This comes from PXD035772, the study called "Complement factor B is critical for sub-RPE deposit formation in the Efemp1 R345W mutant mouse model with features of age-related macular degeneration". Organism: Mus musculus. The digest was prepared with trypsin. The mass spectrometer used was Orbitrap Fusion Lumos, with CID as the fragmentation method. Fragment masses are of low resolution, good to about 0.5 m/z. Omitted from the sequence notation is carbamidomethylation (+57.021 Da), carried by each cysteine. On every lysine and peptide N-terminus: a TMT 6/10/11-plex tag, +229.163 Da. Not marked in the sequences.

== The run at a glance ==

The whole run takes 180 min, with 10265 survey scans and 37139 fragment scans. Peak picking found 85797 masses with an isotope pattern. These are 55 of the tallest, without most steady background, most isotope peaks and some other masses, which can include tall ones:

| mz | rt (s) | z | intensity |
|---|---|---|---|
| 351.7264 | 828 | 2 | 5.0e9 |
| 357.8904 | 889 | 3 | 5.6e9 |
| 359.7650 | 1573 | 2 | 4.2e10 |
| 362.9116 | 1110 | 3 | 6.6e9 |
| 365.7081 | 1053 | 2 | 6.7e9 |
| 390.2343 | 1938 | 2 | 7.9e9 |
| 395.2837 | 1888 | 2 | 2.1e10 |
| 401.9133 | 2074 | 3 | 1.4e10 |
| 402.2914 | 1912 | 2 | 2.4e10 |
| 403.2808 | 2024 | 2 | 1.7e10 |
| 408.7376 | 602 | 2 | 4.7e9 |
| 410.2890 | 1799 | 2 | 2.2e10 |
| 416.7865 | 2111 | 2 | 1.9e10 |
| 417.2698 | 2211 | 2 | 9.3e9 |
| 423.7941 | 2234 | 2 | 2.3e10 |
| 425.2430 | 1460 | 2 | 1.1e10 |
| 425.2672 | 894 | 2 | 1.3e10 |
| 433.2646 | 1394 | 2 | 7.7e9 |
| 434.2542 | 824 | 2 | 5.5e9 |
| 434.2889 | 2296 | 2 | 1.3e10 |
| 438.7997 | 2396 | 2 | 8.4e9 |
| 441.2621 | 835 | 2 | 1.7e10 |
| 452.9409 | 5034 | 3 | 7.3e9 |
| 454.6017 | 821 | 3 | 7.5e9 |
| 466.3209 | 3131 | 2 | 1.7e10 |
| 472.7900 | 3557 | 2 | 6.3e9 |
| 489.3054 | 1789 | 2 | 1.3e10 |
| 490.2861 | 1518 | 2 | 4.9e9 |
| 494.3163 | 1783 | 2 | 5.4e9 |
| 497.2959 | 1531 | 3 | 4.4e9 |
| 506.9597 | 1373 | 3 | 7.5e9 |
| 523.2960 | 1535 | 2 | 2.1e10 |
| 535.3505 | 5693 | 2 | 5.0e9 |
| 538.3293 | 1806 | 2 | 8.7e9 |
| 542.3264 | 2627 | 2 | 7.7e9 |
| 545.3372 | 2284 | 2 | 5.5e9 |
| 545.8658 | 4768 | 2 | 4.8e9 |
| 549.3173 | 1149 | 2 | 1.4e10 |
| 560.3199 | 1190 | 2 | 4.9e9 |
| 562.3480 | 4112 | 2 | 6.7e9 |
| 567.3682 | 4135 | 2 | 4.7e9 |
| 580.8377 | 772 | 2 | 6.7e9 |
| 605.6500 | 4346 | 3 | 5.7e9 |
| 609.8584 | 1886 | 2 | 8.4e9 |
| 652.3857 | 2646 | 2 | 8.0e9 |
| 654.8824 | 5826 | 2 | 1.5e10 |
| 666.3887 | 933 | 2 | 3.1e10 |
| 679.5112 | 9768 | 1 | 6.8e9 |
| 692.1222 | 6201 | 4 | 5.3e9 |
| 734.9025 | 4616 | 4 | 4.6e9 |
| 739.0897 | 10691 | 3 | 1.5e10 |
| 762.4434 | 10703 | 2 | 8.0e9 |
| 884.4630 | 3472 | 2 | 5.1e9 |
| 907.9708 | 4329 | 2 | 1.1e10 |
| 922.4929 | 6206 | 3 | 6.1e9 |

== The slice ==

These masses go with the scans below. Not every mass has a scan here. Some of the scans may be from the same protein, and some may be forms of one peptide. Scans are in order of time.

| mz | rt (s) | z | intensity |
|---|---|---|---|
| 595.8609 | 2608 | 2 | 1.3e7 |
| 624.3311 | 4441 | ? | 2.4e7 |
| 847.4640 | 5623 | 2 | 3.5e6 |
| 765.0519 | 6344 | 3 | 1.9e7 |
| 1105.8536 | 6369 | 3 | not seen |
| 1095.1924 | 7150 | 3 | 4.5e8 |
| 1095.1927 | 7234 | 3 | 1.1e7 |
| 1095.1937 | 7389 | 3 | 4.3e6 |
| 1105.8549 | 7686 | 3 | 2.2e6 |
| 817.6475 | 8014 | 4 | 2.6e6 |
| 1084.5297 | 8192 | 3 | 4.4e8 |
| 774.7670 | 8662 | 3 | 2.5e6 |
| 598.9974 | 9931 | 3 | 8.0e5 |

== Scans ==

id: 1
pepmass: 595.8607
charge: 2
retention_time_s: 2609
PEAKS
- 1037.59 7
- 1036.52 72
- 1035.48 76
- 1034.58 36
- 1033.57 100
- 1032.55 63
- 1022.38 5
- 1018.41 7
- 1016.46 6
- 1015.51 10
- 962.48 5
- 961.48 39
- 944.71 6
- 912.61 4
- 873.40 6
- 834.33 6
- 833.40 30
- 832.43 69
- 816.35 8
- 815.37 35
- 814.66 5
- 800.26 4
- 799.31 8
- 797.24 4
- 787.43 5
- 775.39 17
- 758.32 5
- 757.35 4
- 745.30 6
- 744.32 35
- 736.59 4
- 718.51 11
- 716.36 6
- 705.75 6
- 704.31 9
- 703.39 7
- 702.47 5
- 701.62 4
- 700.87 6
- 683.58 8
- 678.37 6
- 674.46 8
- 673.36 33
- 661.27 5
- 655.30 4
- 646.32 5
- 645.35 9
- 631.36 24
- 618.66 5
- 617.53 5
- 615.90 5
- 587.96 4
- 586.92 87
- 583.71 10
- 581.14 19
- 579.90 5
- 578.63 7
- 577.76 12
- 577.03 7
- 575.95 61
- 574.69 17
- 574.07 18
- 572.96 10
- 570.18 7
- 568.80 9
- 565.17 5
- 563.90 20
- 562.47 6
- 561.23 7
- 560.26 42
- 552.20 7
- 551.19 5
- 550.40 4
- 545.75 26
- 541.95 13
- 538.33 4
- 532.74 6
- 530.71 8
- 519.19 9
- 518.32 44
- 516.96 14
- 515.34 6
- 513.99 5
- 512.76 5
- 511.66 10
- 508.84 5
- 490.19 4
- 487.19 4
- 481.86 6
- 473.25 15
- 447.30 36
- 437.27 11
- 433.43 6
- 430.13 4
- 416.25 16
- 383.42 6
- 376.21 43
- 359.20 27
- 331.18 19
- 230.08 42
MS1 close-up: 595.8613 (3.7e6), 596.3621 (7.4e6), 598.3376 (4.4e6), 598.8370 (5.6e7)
Suggested sequence: EGGSLAAK
Confidence: 0.99
Source protein: Chromatin-remodeling ATPase INO80 (Ino80, Q6ZPV2)
Annotated peaks: 376.21 -> y1; 447.30 -> y2; 518.32 -> y3; 631.36 -> y4; 718.51 -> y5; 775.39 -> y6; 832.43 -> y7; 359.20 -> b1; 416.25 -> b2; 473.25 -> b3; 560.26 -> b4; 673.36 -> b5; 744.32 -> b6; 815.37 -> b7; 655.30 -> b5-H2O; 331.18 -> a1; 645.35 -> a5; 716.36 -> a6; 787.43 -> a7; 586.92 -> precursor-H2O^2; 519.19 -> y3 13C; 561.23 -> b4 13C; 674.46 -> b5 13C; 745.30 -> b6 13C; 816.35 -> b7 13C; 833.40 -> y7 13C

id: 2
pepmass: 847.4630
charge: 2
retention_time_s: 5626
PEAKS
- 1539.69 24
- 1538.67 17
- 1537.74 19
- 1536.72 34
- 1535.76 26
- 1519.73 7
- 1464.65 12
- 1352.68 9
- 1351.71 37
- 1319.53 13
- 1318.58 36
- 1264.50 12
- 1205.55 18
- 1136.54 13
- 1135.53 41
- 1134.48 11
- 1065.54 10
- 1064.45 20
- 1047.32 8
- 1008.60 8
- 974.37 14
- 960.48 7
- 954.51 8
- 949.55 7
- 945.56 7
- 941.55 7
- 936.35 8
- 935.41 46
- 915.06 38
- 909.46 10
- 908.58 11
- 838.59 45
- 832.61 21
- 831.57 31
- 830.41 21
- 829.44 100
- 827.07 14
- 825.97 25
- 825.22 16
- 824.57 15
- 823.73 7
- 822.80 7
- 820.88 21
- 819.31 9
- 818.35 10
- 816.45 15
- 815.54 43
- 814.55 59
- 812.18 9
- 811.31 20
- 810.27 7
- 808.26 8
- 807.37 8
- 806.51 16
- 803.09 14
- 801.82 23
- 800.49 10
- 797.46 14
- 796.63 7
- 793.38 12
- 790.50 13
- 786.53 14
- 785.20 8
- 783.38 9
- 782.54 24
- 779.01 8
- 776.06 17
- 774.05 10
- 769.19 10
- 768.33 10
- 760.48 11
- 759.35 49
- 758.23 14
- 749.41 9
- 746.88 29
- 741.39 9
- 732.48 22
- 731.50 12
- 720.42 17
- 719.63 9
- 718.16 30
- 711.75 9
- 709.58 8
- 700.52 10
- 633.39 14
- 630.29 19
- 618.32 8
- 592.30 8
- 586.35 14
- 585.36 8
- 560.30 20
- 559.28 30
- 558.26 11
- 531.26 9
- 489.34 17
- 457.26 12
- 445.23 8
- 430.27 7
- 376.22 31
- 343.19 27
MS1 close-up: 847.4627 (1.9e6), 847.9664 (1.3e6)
Suggested sequence: LSEAESQCALK
Confidence: 0.99
Source protein: Ecotropic viral integration site 5 protein (Evi5, P97366)
Annotated peaks: 376.22 -> y1; 489.34 -> y2; 560.30 -> y3; 720.42 -> y4; 935.41 -> y6; 1064.45 -> y7; 1135.53 -> y8; 1264.50 -> y9; 1351.71 -> y10; 343.19 -> b1; 430.27 -> b2; 559.28 -> b3; 630.29 -> b4; 759.35 -> b5; 974.37 -> b7; 1134.48 -> b8; 1205.55 -> b9; 1318.58 -> b10; 741.39 -> b5-H2O; 531.26 -> a3; 818.35 -> a6; 838.59 -> precursor-H2O^2; 760.48 -> b5 13C; 936.35 -> y6 13C; 1065.54 -> y7 13C; 1136.54 -> y8 13C; 1319.53 -> b10 13C; 1352.68 -> y10 13C

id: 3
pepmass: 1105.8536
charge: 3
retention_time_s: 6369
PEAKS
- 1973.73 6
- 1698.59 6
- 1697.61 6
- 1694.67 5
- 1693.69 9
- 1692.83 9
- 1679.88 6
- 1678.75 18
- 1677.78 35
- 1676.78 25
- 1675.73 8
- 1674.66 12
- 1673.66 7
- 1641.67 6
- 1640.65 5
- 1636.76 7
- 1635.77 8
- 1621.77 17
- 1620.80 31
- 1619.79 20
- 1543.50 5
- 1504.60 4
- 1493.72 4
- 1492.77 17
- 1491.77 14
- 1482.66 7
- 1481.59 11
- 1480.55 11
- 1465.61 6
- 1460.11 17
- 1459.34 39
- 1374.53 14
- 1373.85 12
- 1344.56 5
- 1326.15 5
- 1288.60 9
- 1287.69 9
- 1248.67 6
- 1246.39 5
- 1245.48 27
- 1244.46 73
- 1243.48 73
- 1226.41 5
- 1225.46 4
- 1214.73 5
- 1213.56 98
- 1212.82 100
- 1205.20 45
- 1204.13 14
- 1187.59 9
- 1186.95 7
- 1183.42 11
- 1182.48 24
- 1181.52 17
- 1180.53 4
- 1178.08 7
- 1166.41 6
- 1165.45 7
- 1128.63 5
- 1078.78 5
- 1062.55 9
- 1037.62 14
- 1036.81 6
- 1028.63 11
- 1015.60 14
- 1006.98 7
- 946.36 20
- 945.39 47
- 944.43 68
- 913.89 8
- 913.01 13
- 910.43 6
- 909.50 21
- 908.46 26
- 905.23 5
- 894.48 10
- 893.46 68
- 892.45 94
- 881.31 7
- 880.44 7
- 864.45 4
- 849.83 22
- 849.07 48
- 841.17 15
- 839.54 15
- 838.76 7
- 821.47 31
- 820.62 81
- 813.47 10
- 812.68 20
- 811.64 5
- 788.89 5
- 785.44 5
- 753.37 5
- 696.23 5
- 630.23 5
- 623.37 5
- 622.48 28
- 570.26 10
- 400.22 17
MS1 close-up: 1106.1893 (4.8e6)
Suggested sequence: GLP[Oxidation]GPPGAP[Oxidation]GPQGFQGPP[Oxidation]GEP[Oxidation]GEP[Oxidation]GGSGPM[Oxidation]GPR
Confidence: 0.20
Competing matches: GLP[Oxidation]GPPGAP[Oxidation]GPQGFQGPP[Oxidation]GEP[Oxidation]GEP[Oxidation]GGSGP[Oxidation]MGPR [0.10]; GLP[Oxidation]GPPGAP[Oxidation]GPQGFQGPP[Oxidation]GEP[Oxidation]GEP[Oxidation]GGSGPMGP[Oxidation]R [0.05]
Same sequence; the site is what is uncertain.
Source protein: Collagen alpha-1(I) chain (Col1a1, P11087), if the peptide is right
Annotated peaks, assuming the first: 630.23 -> y6; 944.43 -> y10; 1243.48 -> y13; 622.48 -> y13^2; 820.62 -> y17^2; 849.07 -> y18^2; 913.01 -> y19^2; 1078.78 -> y22^2; 1212.82 -> y25^2; 1373.85 -> y29^2; 400.22 -> b2; 570.26 -> b4; 892.45 -> b8; 1062.55 -> b10; 1287.69 -> b12; 1344.56 -> b13; 1491.77 -> b14; 1619.79 -> b15; 1676.78 -> b16; 1225.46 -> y13-H2O; 1226.41 -> y13-NH3; 864.45 -> a8; 893.46 -> b8 13C; 945.39 -> y10 13C; 1288.60 -> b12 13C

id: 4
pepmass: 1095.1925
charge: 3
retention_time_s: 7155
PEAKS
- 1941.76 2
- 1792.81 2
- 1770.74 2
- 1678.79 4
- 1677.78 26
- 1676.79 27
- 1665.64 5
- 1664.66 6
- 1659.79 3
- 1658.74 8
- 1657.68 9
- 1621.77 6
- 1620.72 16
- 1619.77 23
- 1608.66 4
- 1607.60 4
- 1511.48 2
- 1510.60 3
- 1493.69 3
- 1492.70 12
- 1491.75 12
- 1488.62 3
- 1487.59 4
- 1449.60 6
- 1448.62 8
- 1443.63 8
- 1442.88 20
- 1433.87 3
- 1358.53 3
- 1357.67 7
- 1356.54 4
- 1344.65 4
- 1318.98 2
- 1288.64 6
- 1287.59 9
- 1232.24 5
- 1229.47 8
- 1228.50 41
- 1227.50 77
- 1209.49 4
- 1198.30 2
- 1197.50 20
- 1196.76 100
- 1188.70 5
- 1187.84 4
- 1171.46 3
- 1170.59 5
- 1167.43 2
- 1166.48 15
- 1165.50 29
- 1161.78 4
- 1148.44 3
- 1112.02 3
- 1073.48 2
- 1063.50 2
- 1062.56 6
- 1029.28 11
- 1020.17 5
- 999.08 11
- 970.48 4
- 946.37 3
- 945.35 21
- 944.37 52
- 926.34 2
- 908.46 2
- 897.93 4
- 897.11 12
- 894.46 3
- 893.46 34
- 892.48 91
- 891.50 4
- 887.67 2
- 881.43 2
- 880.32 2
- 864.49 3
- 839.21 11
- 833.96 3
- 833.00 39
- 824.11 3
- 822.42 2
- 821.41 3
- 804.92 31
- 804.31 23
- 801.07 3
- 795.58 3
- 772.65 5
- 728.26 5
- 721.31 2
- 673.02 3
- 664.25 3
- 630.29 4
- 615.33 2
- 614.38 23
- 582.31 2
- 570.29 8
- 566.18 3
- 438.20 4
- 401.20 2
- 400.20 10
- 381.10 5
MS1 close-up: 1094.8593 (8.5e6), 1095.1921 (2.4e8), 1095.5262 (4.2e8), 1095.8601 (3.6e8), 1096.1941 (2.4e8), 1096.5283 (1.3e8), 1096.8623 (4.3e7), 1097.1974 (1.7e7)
Suggested sequence: GLP[Oxidation]GPPGAP[Oxidation]GPQGFQGPPGEPGEP[Oxidation]GGSGPM[Oxidation]GPR
Confidence: 0.65
Competing matches: GLP[Oxidation]GPP[Oxidation]GAPGPQGFQGPPGEPGEP[Oxidation]GGSGPM[Oxidation]GPR [0.05]
Same sequence; the site is what is uncertain.
Source protein: Collagen alpha-1(I) chain (Col1a1, P11087), if the peptide is right
Annotated peaks, assuming the first: 630.29 -> y6; 944.37 -> y10; 1073.48 -> y11; 1227.50 -> y13; 614.38 -> y13^2; 1356.54 -> y14; 1510.60 -> y16; 1607.60 -> y17; 804.31 -> y17^2; 1664.66 -> y18; 833.00 -> y18^2; 1792.81 -> y19; 897.11 -> y19^2; 970.48 -> y20^2; 999.08 -> y21^2; 1196.76 -> y25^2; 1232.24 -> y26^2; 1357.67 -> y29^2; 1442.88 -> y31^2; 400.20 -> b2; 570.29 -> b4; 821.41 -> b7; 892.48 -> b8; 1062.56 -> b10; 1287.59 -> b12; 1344.65 -> b13; 1491.75 -> b14; 1619.77 -> b15; 1676.79 -> b16; 839.21 -> b16^2; 1029.28 -> b20^2; 1170.59 -> b23^2; 926.34 -> y10-H2O; 1209.49 -> y13-H2O; 1492.70 -> y16-H2O; 864.49 -> a8; 401.20 -> b2 13C; 822.42 -> b7 13C; 893.46 -> b8 13C; 945.35 -> y10 13C; 1063.50 -> b10 13C; 1228.50 -> y13 13C; 1288.64 -> b12 13C; 1493.69 -> y16-H2O 13C; 1511.48 -> y16 13C; 1608.66 -> y17 13C; 1620.72 -> b15 13C; 1665.64 -> y18 13C; 1677.78 -> b16 13C

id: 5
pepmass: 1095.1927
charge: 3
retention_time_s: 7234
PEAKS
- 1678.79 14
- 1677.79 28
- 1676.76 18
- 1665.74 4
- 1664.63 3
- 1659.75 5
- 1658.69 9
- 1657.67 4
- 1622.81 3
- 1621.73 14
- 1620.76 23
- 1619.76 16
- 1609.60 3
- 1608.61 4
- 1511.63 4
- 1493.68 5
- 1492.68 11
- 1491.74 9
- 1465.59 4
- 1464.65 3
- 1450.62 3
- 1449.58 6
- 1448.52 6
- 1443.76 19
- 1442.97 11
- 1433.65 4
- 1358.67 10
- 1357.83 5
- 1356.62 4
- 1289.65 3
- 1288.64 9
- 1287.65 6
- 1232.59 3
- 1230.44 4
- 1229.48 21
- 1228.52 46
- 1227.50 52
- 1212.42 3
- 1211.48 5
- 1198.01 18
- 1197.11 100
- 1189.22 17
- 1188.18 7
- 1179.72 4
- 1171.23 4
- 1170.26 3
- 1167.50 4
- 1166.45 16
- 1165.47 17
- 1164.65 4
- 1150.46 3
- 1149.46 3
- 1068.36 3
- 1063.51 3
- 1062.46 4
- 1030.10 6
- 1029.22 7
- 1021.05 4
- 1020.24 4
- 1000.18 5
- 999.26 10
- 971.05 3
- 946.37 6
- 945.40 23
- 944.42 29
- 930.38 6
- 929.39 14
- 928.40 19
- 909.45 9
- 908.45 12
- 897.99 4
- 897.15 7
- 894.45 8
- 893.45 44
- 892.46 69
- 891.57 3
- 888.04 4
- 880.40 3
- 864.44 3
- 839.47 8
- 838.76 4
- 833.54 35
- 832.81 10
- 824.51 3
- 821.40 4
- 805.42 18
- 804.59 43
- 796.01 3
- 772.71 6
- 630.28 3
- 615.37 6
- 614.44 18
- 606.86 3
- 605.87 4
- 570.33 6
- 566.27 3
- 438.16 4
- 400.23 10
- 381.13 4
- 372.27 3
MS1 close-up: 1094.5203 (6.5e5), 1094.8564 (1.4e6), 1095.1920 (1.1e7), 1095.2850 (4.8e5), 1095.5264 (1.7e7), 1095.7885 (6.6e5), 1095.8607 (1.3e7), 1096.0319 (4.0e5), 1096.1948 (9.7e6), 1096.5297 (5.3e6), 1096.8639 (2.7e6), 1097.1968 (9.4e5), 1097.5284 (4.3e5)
Suggested sequence: none found

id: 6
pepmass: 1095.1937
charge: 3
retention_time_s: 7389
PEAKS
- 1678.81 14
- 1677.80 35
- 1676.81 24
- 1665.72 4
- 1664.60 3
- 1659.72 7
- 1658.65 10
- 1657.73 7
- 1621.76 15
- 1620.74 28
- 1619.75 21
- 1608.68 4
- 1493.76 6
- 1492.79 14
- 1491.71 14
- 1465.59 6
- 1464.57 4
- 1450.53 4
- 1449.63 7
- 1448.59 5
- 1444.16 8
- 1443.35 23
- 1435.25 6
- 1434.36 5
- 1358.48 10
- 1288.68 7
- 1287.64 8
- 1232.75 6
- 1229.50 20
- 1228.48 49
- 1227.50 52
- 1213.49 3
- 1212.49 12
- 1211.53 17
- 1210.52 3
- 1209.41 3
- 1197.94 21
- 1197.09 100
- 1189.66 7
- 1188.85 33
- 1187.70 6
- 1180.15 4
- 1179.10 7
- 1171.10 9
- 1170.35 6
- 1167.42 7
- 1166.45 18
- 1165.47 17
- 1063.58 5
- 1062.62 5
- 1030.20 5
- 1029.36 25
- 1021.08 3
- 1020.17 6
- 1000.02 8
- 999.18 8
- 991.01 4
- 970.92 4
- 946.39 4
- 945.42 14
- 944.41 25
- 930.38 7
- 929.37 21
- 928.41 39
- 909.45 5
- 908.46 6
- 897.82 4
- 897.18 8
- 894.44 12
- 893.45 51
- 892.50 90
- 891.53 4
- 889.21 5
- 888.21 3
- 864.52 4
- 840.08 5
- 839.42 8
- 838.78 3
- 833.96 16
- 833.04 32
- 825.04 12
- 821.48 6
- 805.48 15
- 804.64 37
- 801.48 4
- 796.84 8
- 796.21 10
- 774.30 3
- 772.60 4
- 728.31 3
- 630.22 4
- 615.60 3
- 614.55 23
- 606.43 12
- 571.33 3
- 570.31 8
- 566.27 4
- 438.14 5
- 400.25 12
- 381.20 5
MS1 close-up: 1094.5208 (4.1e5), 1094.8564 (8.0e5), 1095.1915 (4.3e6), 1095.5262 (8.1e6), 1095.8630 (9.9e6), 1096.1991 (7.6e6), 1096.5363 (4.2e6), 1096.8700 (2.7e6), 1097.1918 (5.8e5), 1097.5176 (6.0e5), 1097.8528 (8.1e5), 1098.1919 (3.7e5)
Suggested sequence: GLP[Oxidation]GPPGAP[Oxidation]GPQGFQGPPGEP[Oxidation]GEPGGSGPM[Oxidation]GPR
Confidence: 0.30
Competing matches: GLP[Oxidation]GPP[Oxidation]GAPGPQGFQGPPGEP[Oxidation]GEPGGSGPM[Oxidation]GPR [0.05]
Same sequence; the site is what is uncertain.
Source protein: Collagen alpha-1(I) chain (Col1a1, P11087), if the peptide is right
Annotated peaks, assuming the first: 630.22 -> y6; 774.30 -> y8; 928.41 -> y10; 1227.50 -> y13; 614.55 -> y13^2; 804.64 -> y17^2; 1664.60 -> y18; 833.04 -> y18^2; 400.25 -> b2; 570.31 -> b4; 821.48 -> b7; 892.50 -> b8; 1062.62 -> b10; 1287.64 -> b12; 1491.71 -> b14; 1619.75 -> b15; 1676.81 -> b16; 1029.36 -> b20^2; 864.52 -> a8; 571.33 -> b4 13C; 893.45 -> b8 13C; 929.37 -> y10 13C; 1228.48 -> y13 13C; 1288.68 -> b12 13C; 1492.79 -> b14 13C; 1665.72 -> y18 13C

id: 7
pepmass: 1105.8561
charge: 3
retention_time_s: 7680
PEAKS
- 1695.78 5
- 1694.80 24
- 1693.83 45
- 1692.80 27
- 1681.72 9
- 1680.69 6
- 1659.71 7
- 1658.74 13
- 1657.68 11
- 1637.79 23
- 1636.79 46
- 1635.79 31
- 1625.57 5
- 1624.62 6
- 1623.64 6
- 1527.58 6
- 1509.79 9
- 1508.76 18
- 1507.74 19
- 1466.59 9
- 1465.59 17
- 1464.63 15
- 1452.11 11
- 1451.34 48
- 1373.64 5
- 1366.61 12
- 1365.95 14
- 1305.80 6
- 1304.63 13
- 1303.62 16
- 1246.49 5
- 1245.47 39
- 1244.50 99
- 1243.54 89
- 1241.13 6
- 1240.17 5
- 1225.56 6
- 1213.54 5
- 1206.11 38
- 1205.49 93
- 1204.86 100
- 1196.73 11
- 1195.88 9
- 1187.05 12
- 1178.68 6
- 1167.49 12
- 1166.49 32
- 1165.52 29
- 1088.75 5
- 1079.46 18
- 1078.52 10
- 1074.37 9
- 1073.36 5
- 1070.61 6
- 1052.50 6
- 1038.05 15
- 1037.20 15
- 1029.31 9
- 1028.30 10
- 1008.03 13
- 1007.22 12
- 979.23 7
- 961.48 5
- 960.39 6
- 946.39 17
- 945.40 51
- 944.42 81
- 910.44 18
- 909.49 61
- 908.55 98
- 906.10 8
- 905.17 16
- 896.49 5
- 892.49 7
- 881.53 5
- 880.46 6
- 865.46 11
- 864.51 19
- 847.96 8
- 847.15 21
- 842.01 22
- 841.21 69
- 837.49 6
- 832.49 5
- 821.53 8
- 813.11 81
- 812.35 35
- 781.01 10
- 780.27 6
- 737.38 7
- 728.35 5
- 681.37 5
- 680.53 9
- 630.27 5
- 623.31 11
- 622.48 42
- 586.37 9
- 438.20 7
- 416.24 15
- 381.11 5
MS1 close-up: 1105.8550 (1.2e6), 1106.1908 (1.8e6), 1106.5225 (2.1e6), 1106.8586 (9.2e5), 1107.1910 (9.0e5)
Suggested sequence: GLP[Oxidation]GPP[Oxidation]GAP[Oxidation]GPQGFQGPPGEP[Oxidation]GEP[Oxidation]GGSGPM[Oxidation]GPR
Confidence: 0.35
Source protein: Collagen alpha-1(I) chain (Col1a1, P11087), if the peptide is right
Annotated peaks: 630.27 -> y6; 416.24 -> y9^2; 944.42 -> y10; 1073.36 -> y11; 1243.54 -> y13; 622.48 -> y13^2; 1623.64 -> y17; 812.35 -> y17^2; 1680.69 -> y18; 841.21 -> y18^2; 905.17 -> y19^2; 1007.22 -> y21^2; 1204.86 -> y25^2; 1240.17 -> y26^2; 1373.64 -> y29^2; 837.49 -> b7; 908.55 -> b8; 1078.52 -> b10; 1303.62 -> b12; 1507.74 -> b14; 1635.79 -> b15; 1692.80 -> b16; 847.15 -> b16^2; 1037.20 -> b20^2; 1187.05 -> b23^2; 1225.56 -> y13-H2O; 880.46 -> a8; 909.49 -> b8 13C; 945.40 -> y10 13C; 1304.63 -> b12 13C; 1508.76 -> b14 13C; 1624.62 -> y17 13C

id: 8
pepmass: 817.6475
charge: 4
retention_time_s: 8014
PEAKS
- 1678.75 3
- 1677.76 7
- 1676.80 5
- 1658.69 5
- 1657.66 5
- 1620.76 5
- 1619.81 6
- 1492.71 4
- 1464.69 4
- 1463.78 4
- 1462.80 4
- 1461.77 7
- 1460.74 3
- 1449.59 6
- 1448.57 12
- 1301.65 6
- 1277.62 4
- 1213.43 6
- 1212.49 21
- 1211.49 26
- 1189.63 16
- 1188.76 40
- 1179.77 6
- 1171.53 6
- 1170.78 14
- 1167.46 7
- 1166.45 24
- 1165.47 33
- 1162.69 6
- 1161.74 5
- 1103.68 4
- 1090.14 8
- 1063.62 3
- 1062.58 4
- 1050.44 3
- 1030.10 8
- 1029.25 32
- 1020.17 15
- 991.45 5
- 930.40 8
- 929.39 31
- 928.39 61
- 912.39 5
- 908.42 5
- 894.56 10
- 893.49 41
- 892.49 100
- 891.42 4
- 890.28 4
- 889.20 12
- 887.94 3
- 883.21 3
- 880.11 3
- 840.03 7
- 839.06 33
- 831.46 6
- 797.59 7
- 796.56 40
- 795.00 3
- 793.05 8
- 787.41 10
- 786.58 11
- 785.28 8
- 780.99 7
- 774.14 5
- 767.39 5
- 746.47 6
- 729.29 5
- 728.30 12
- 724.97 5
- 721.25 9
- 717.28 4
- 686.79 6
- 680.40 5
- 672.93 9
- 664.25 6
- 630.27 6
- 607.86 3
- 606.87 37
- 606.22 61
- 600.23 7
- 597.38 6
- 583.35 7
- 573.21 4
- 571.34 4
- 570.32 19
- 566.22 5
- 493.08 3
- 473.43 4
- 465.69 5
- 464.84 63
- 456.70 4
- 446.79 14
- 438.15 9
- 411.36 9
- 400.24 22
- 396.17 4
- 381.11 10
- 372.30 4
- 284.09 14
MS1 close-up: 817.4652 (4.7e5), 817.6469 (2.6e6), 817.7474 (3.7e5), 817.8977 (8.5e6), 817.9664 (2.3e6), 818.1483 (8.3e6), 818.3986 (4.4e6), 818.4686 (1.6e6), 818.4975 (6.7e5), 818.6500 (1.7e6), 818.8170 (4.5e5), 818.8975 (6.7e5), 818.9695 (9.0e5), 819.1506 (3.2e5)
Suggested sequence: GLP[Oxidation]GPPGAP[Oxidation]GPQGFQGPPGEPGEPGGSGPM[Oxidation]GPR
Confidence: 0.25
Competing matches: GLP[Oxidation]GPPGAP[Oxidation]GPQGFQGPPGEPGEPGGSGP[Oxidation]MGPR [0.05]; GLP[Oxidation]GPPGAP[Oxidation]GPQGFQGPPGEPGEPGGSGPMGP[Oxidation]R [0.05]
Same sequence; the site is what is uncertain.
Source protein: Collagen alpha-1(I) chain (Col1a1, P11087), if the peptide is right
Annotated peaks, assuming the first: 573.21 -> y5; 630.27 -> y6; 717.28 -> y7; 831.46 -> y9; 928.39 -> y10; 464.84 -> y10^2; 1211.49 -> y13; 606.22 -> y13^2; 796.56 -> y17^2; 889.20 -> y19^2; 1103.68 -> y23^2; 1188.76 -> y25^2; 400.24 -> b2; 570.32 -> b4; 411.36 -> b7^2; 892.49 -> b8; 446.79 -> b8^2; 1062.58 -> b10; 672.93 -> b13^2; 1619.81 -> b15; 1676.80 -> b16; 839.06 -> b16^2; 1029.25 -> b20^2; 1170.78 -> b23^2; 1020.17 -> b20-H2O^2; 372.30 -> a2; 1463.78 -> a14; 571.34 -> b4 13C; 893.49 -> b8 13C; 929.39 -> y10 13C; 1063.62 -> b10 13C; 1212.49 -> y13 13C; 1620.76 -> b15 13C; 1677.76 -> b16 13C

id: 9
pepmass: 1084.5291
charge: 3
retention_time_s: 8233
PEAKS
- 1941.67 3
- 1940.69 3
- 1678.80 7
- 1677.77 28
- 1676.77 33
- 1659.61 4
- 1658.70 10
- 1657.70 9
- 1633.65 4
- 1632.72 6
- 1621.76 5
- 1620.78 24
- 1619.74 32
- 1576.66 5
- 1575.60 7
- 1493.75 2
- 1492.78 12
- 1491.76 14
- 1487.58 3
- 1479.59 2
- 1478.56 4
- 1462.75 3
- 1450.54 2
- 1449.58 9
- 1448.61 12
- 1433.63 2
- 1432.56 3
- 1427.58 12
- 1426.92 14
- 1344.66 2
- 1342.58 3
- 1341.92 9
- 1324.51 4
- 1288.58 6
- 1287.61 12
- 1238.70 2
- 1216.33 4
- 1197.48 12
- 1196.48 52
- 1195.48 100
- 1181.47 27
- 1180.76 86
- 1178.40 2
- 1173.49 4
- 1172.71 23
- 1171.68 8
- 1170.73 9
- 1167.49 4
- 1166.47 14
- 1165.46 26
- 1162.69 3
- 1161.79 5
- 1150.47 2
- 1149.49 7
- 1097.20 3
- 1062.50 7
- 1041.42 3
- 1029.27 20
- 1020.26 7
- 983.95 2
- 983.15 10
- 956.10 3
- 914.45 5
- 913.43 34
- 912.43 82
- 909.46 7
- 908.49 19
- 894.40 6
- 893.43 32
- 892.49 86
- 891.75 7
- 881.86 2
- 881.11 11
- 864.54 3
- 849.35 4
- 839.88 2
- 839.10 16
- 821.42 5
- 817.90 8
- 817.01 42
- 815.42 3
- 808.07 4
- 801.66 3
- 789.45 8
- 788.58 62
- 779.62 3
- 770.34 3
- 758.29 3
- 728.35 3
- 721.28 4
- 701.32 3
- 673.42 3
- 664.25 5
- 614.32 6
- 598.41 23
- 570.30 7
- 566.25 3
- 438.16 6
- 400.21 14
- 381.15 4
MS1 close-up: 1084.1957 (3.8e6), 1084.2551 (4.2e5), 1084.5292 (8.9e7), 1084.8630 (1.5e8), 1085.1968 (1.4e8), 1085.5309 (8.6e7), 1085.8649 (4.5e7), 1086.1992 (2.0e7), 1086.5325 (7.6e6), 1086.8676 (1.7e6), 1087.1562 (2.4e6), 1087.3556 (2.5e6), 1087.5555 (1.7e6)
Suggested sequence: unassigned

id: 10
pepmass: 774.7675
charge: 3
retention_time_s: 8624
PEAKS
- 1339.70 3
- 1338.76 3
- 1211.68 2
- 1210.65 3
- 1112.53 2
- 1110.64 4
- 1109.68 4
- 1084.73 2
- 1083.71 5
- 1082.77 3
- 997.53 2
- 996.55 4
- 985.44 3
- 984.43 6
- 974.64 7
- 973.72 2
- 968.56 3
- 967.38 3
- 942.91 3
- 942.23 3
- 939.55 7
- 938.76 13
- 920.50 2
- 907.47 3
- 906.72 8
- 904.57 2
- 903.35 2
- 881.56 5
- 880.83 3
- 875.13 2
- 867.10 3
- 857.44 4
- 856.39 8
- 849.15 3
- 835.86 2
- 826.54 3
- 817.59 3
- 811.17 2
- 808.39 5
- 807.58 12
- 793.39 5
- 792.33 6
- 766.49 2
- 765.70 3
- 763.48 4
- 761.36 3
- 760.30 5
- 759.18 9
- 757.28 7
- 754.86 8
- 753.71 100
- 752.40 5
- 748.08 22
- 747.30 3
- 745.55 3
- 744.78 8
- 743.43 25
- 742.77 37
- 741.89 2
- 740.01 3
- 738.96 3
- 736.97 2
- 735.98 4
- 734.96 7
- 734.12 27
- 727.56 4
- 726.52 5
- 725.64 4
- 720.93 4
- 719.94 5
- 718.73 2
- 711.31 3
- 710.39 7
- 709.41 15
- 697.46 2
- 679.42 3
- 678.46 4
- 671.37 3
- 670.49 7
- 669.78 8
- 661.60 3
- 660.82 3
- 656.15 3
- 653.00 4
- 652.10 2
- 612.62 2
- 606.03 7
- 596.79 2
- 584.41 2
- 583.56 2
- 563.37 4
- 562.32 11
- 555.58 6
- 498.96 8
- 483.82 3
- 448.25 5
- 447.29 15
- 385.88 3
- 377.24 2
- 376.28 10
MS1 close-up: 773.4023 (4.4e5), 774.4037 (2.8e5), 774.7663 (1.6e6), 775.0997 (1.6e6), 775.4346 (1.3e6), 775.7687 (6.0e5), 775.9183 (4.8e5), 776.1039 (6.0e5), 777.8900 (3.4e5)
Suggested sequence: RALTVPELTQQM[Oxidation]FDAK
Confidence: 0.99
Source protein: Tubulin beta-4B chain (Tubb4b, P68372) (or a close relative)
Annotated peaks: 376.28 -> y1; 447.29 -> y2; 562.32 -> y3; 709.41 -> y4; 856.39 -> y5; 984.43 -> y6; 1112.53 -> y7; 996.55 -> b7; 498.96 -> b7^2; 1109.68 -> b8; 1210.65 -> b9; 1338.76 -> b10; 669.78 -> b10^2; 734.12 -> b11^2; 807.58 -> b12^2; 938.76 -> b14^2; 377.24 -> y1 13C; 448.25 -> y2 13C; 563.37 -> y3 13C; 710.39 -> y4 13C; 857.44 -> y5 13C; 985.44 -> y6 13C; 997.53 -> b7 13C; 1110.64 -> b8 13C; 1211.68 -> b9 13C; 1339.70 -> b10 13C

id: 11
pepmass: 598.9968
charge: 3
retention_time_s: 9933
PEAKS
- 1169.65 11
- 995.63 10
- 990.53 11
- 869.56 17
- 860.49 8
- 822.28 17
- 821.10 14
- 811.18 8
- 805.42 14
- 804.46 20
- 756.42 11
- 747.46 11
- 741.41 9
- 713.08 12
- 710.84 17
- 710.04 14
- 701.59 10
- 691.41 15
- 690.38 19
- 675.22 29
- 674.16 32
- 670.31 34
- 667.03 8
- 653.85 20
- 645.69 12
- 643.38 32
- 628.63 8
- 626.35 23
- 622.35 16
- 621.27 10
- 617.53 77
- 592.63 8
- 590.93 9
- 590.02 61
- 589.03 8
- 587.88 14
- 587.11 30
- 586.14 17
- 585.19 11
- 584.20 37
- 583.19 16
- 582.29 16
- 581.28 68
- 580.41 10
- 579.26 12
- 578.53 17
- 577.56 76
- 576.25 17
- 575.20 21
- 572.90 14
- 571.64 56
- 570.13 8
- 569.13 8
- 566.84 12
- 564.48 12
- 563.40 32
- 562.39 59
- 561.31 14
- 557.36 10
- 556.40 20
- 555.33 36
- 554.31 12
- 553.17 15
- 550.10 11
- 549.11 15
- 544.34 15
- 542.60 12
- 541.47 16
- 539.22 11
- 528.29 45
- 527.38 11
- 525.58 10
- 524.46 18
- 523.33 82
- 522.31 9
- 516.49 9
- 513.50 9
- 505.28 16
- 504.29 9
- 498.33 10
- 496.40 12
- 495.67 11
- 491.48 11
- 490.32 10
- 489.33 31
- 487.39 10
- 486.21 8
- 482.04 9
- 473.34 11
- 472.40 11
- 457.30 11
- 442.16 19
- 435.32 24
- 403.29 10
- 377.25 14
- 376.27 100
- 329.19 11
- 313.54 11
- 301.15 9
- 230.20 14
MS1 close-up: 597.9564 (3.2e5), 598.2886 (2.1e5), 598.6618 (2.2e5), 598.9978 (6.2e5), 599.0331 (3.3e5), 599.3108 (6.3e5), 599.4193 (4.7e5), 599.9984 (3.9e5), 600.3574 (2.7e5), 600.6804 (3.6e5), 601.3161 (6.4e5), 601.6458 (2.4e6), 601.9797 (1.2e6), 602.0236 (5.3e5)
Suggested sequence: AYLLGGWNEGEK
Confidence: 0.99
Source protein: Kelch-like protein 31 (Klhl31, G3X9D8)
Annotated peaks: 376.27 -> y1; 505.28 -> y2; 562.39 -> y3; 301.15 -> b1; 577.56 -> b3; 690.38 -> b4; 747.46 -> b5; 804.46 -> b6; 990.53 -> b7; 617.53 -> b9^2; 553.17 -> b8^2 or y8^2; 377.25 -> y1 13C; 578.53 -> b3 13C

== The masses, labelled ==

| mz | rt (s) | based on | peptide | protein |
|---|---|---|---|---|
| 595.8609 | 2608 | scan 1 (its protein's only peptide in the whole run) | EGGSLAAK | Ino80 (rests on one peptide) |
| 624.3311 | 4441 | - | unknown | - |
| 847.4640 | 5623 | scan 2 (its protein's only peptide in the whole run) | LSEAESQCALK | Evi5 (rests on one peptide) |
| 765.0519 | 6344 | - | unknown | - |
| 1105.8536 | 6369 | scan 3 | GLP[Oxidation]GPPGAP[Oxidation]GPQGFQGPP[Oxidation]GEP[Oxidation]GEP[Oxidation]GGSGPM[Oxidation]GPR (only a guess) | Col1a1, if the peptide is right |
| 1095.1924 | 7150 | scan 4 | GLP[Oxidation]GPPGAP[Oxidation]GPQGFQGPPGEPGEP[Oxidation]GGSGPM[Oxidation]GPR (uncertain) | Col1a1, if the peptide is right |
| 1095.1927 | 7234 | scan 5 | unknown | - |
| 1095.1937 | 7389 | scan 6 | GLP[Oxidation]GPPGAP[Oxidation]GPQGFQGPPGEP[Oxidation]GEPGGSGPM[Oxidation]GPR (only a guess) | Col1a1, if the peptide is right |
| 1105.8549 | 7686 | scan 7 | GLP[Oxidation]GPP[Oxidation]GAP[Oxidation]GPQGFQGPPGEP[Oxidation]GEP[Oxidation]GGSGPM[Oxidation]GPR (only a guess) | Col1a1, if the peptide is right |
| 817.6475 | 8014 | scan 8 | GLP[Oxidation]GPPGAP[Oxidation]GPQGFQGPPGEPGEPGGSGPM[Oxidation]GPR (only a guess) | Col1a1, if the peptide is right |
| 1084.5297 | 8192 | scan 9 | unknown | - |
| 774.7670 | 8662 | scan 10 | RALTVPELTQQM[Oxidation]FDAK | Tubb4b (or a close relative) |
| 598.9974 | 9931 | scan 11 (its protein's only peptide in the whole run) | AYLLGGWNEGEK | Klhl31 (rests on one peptide) |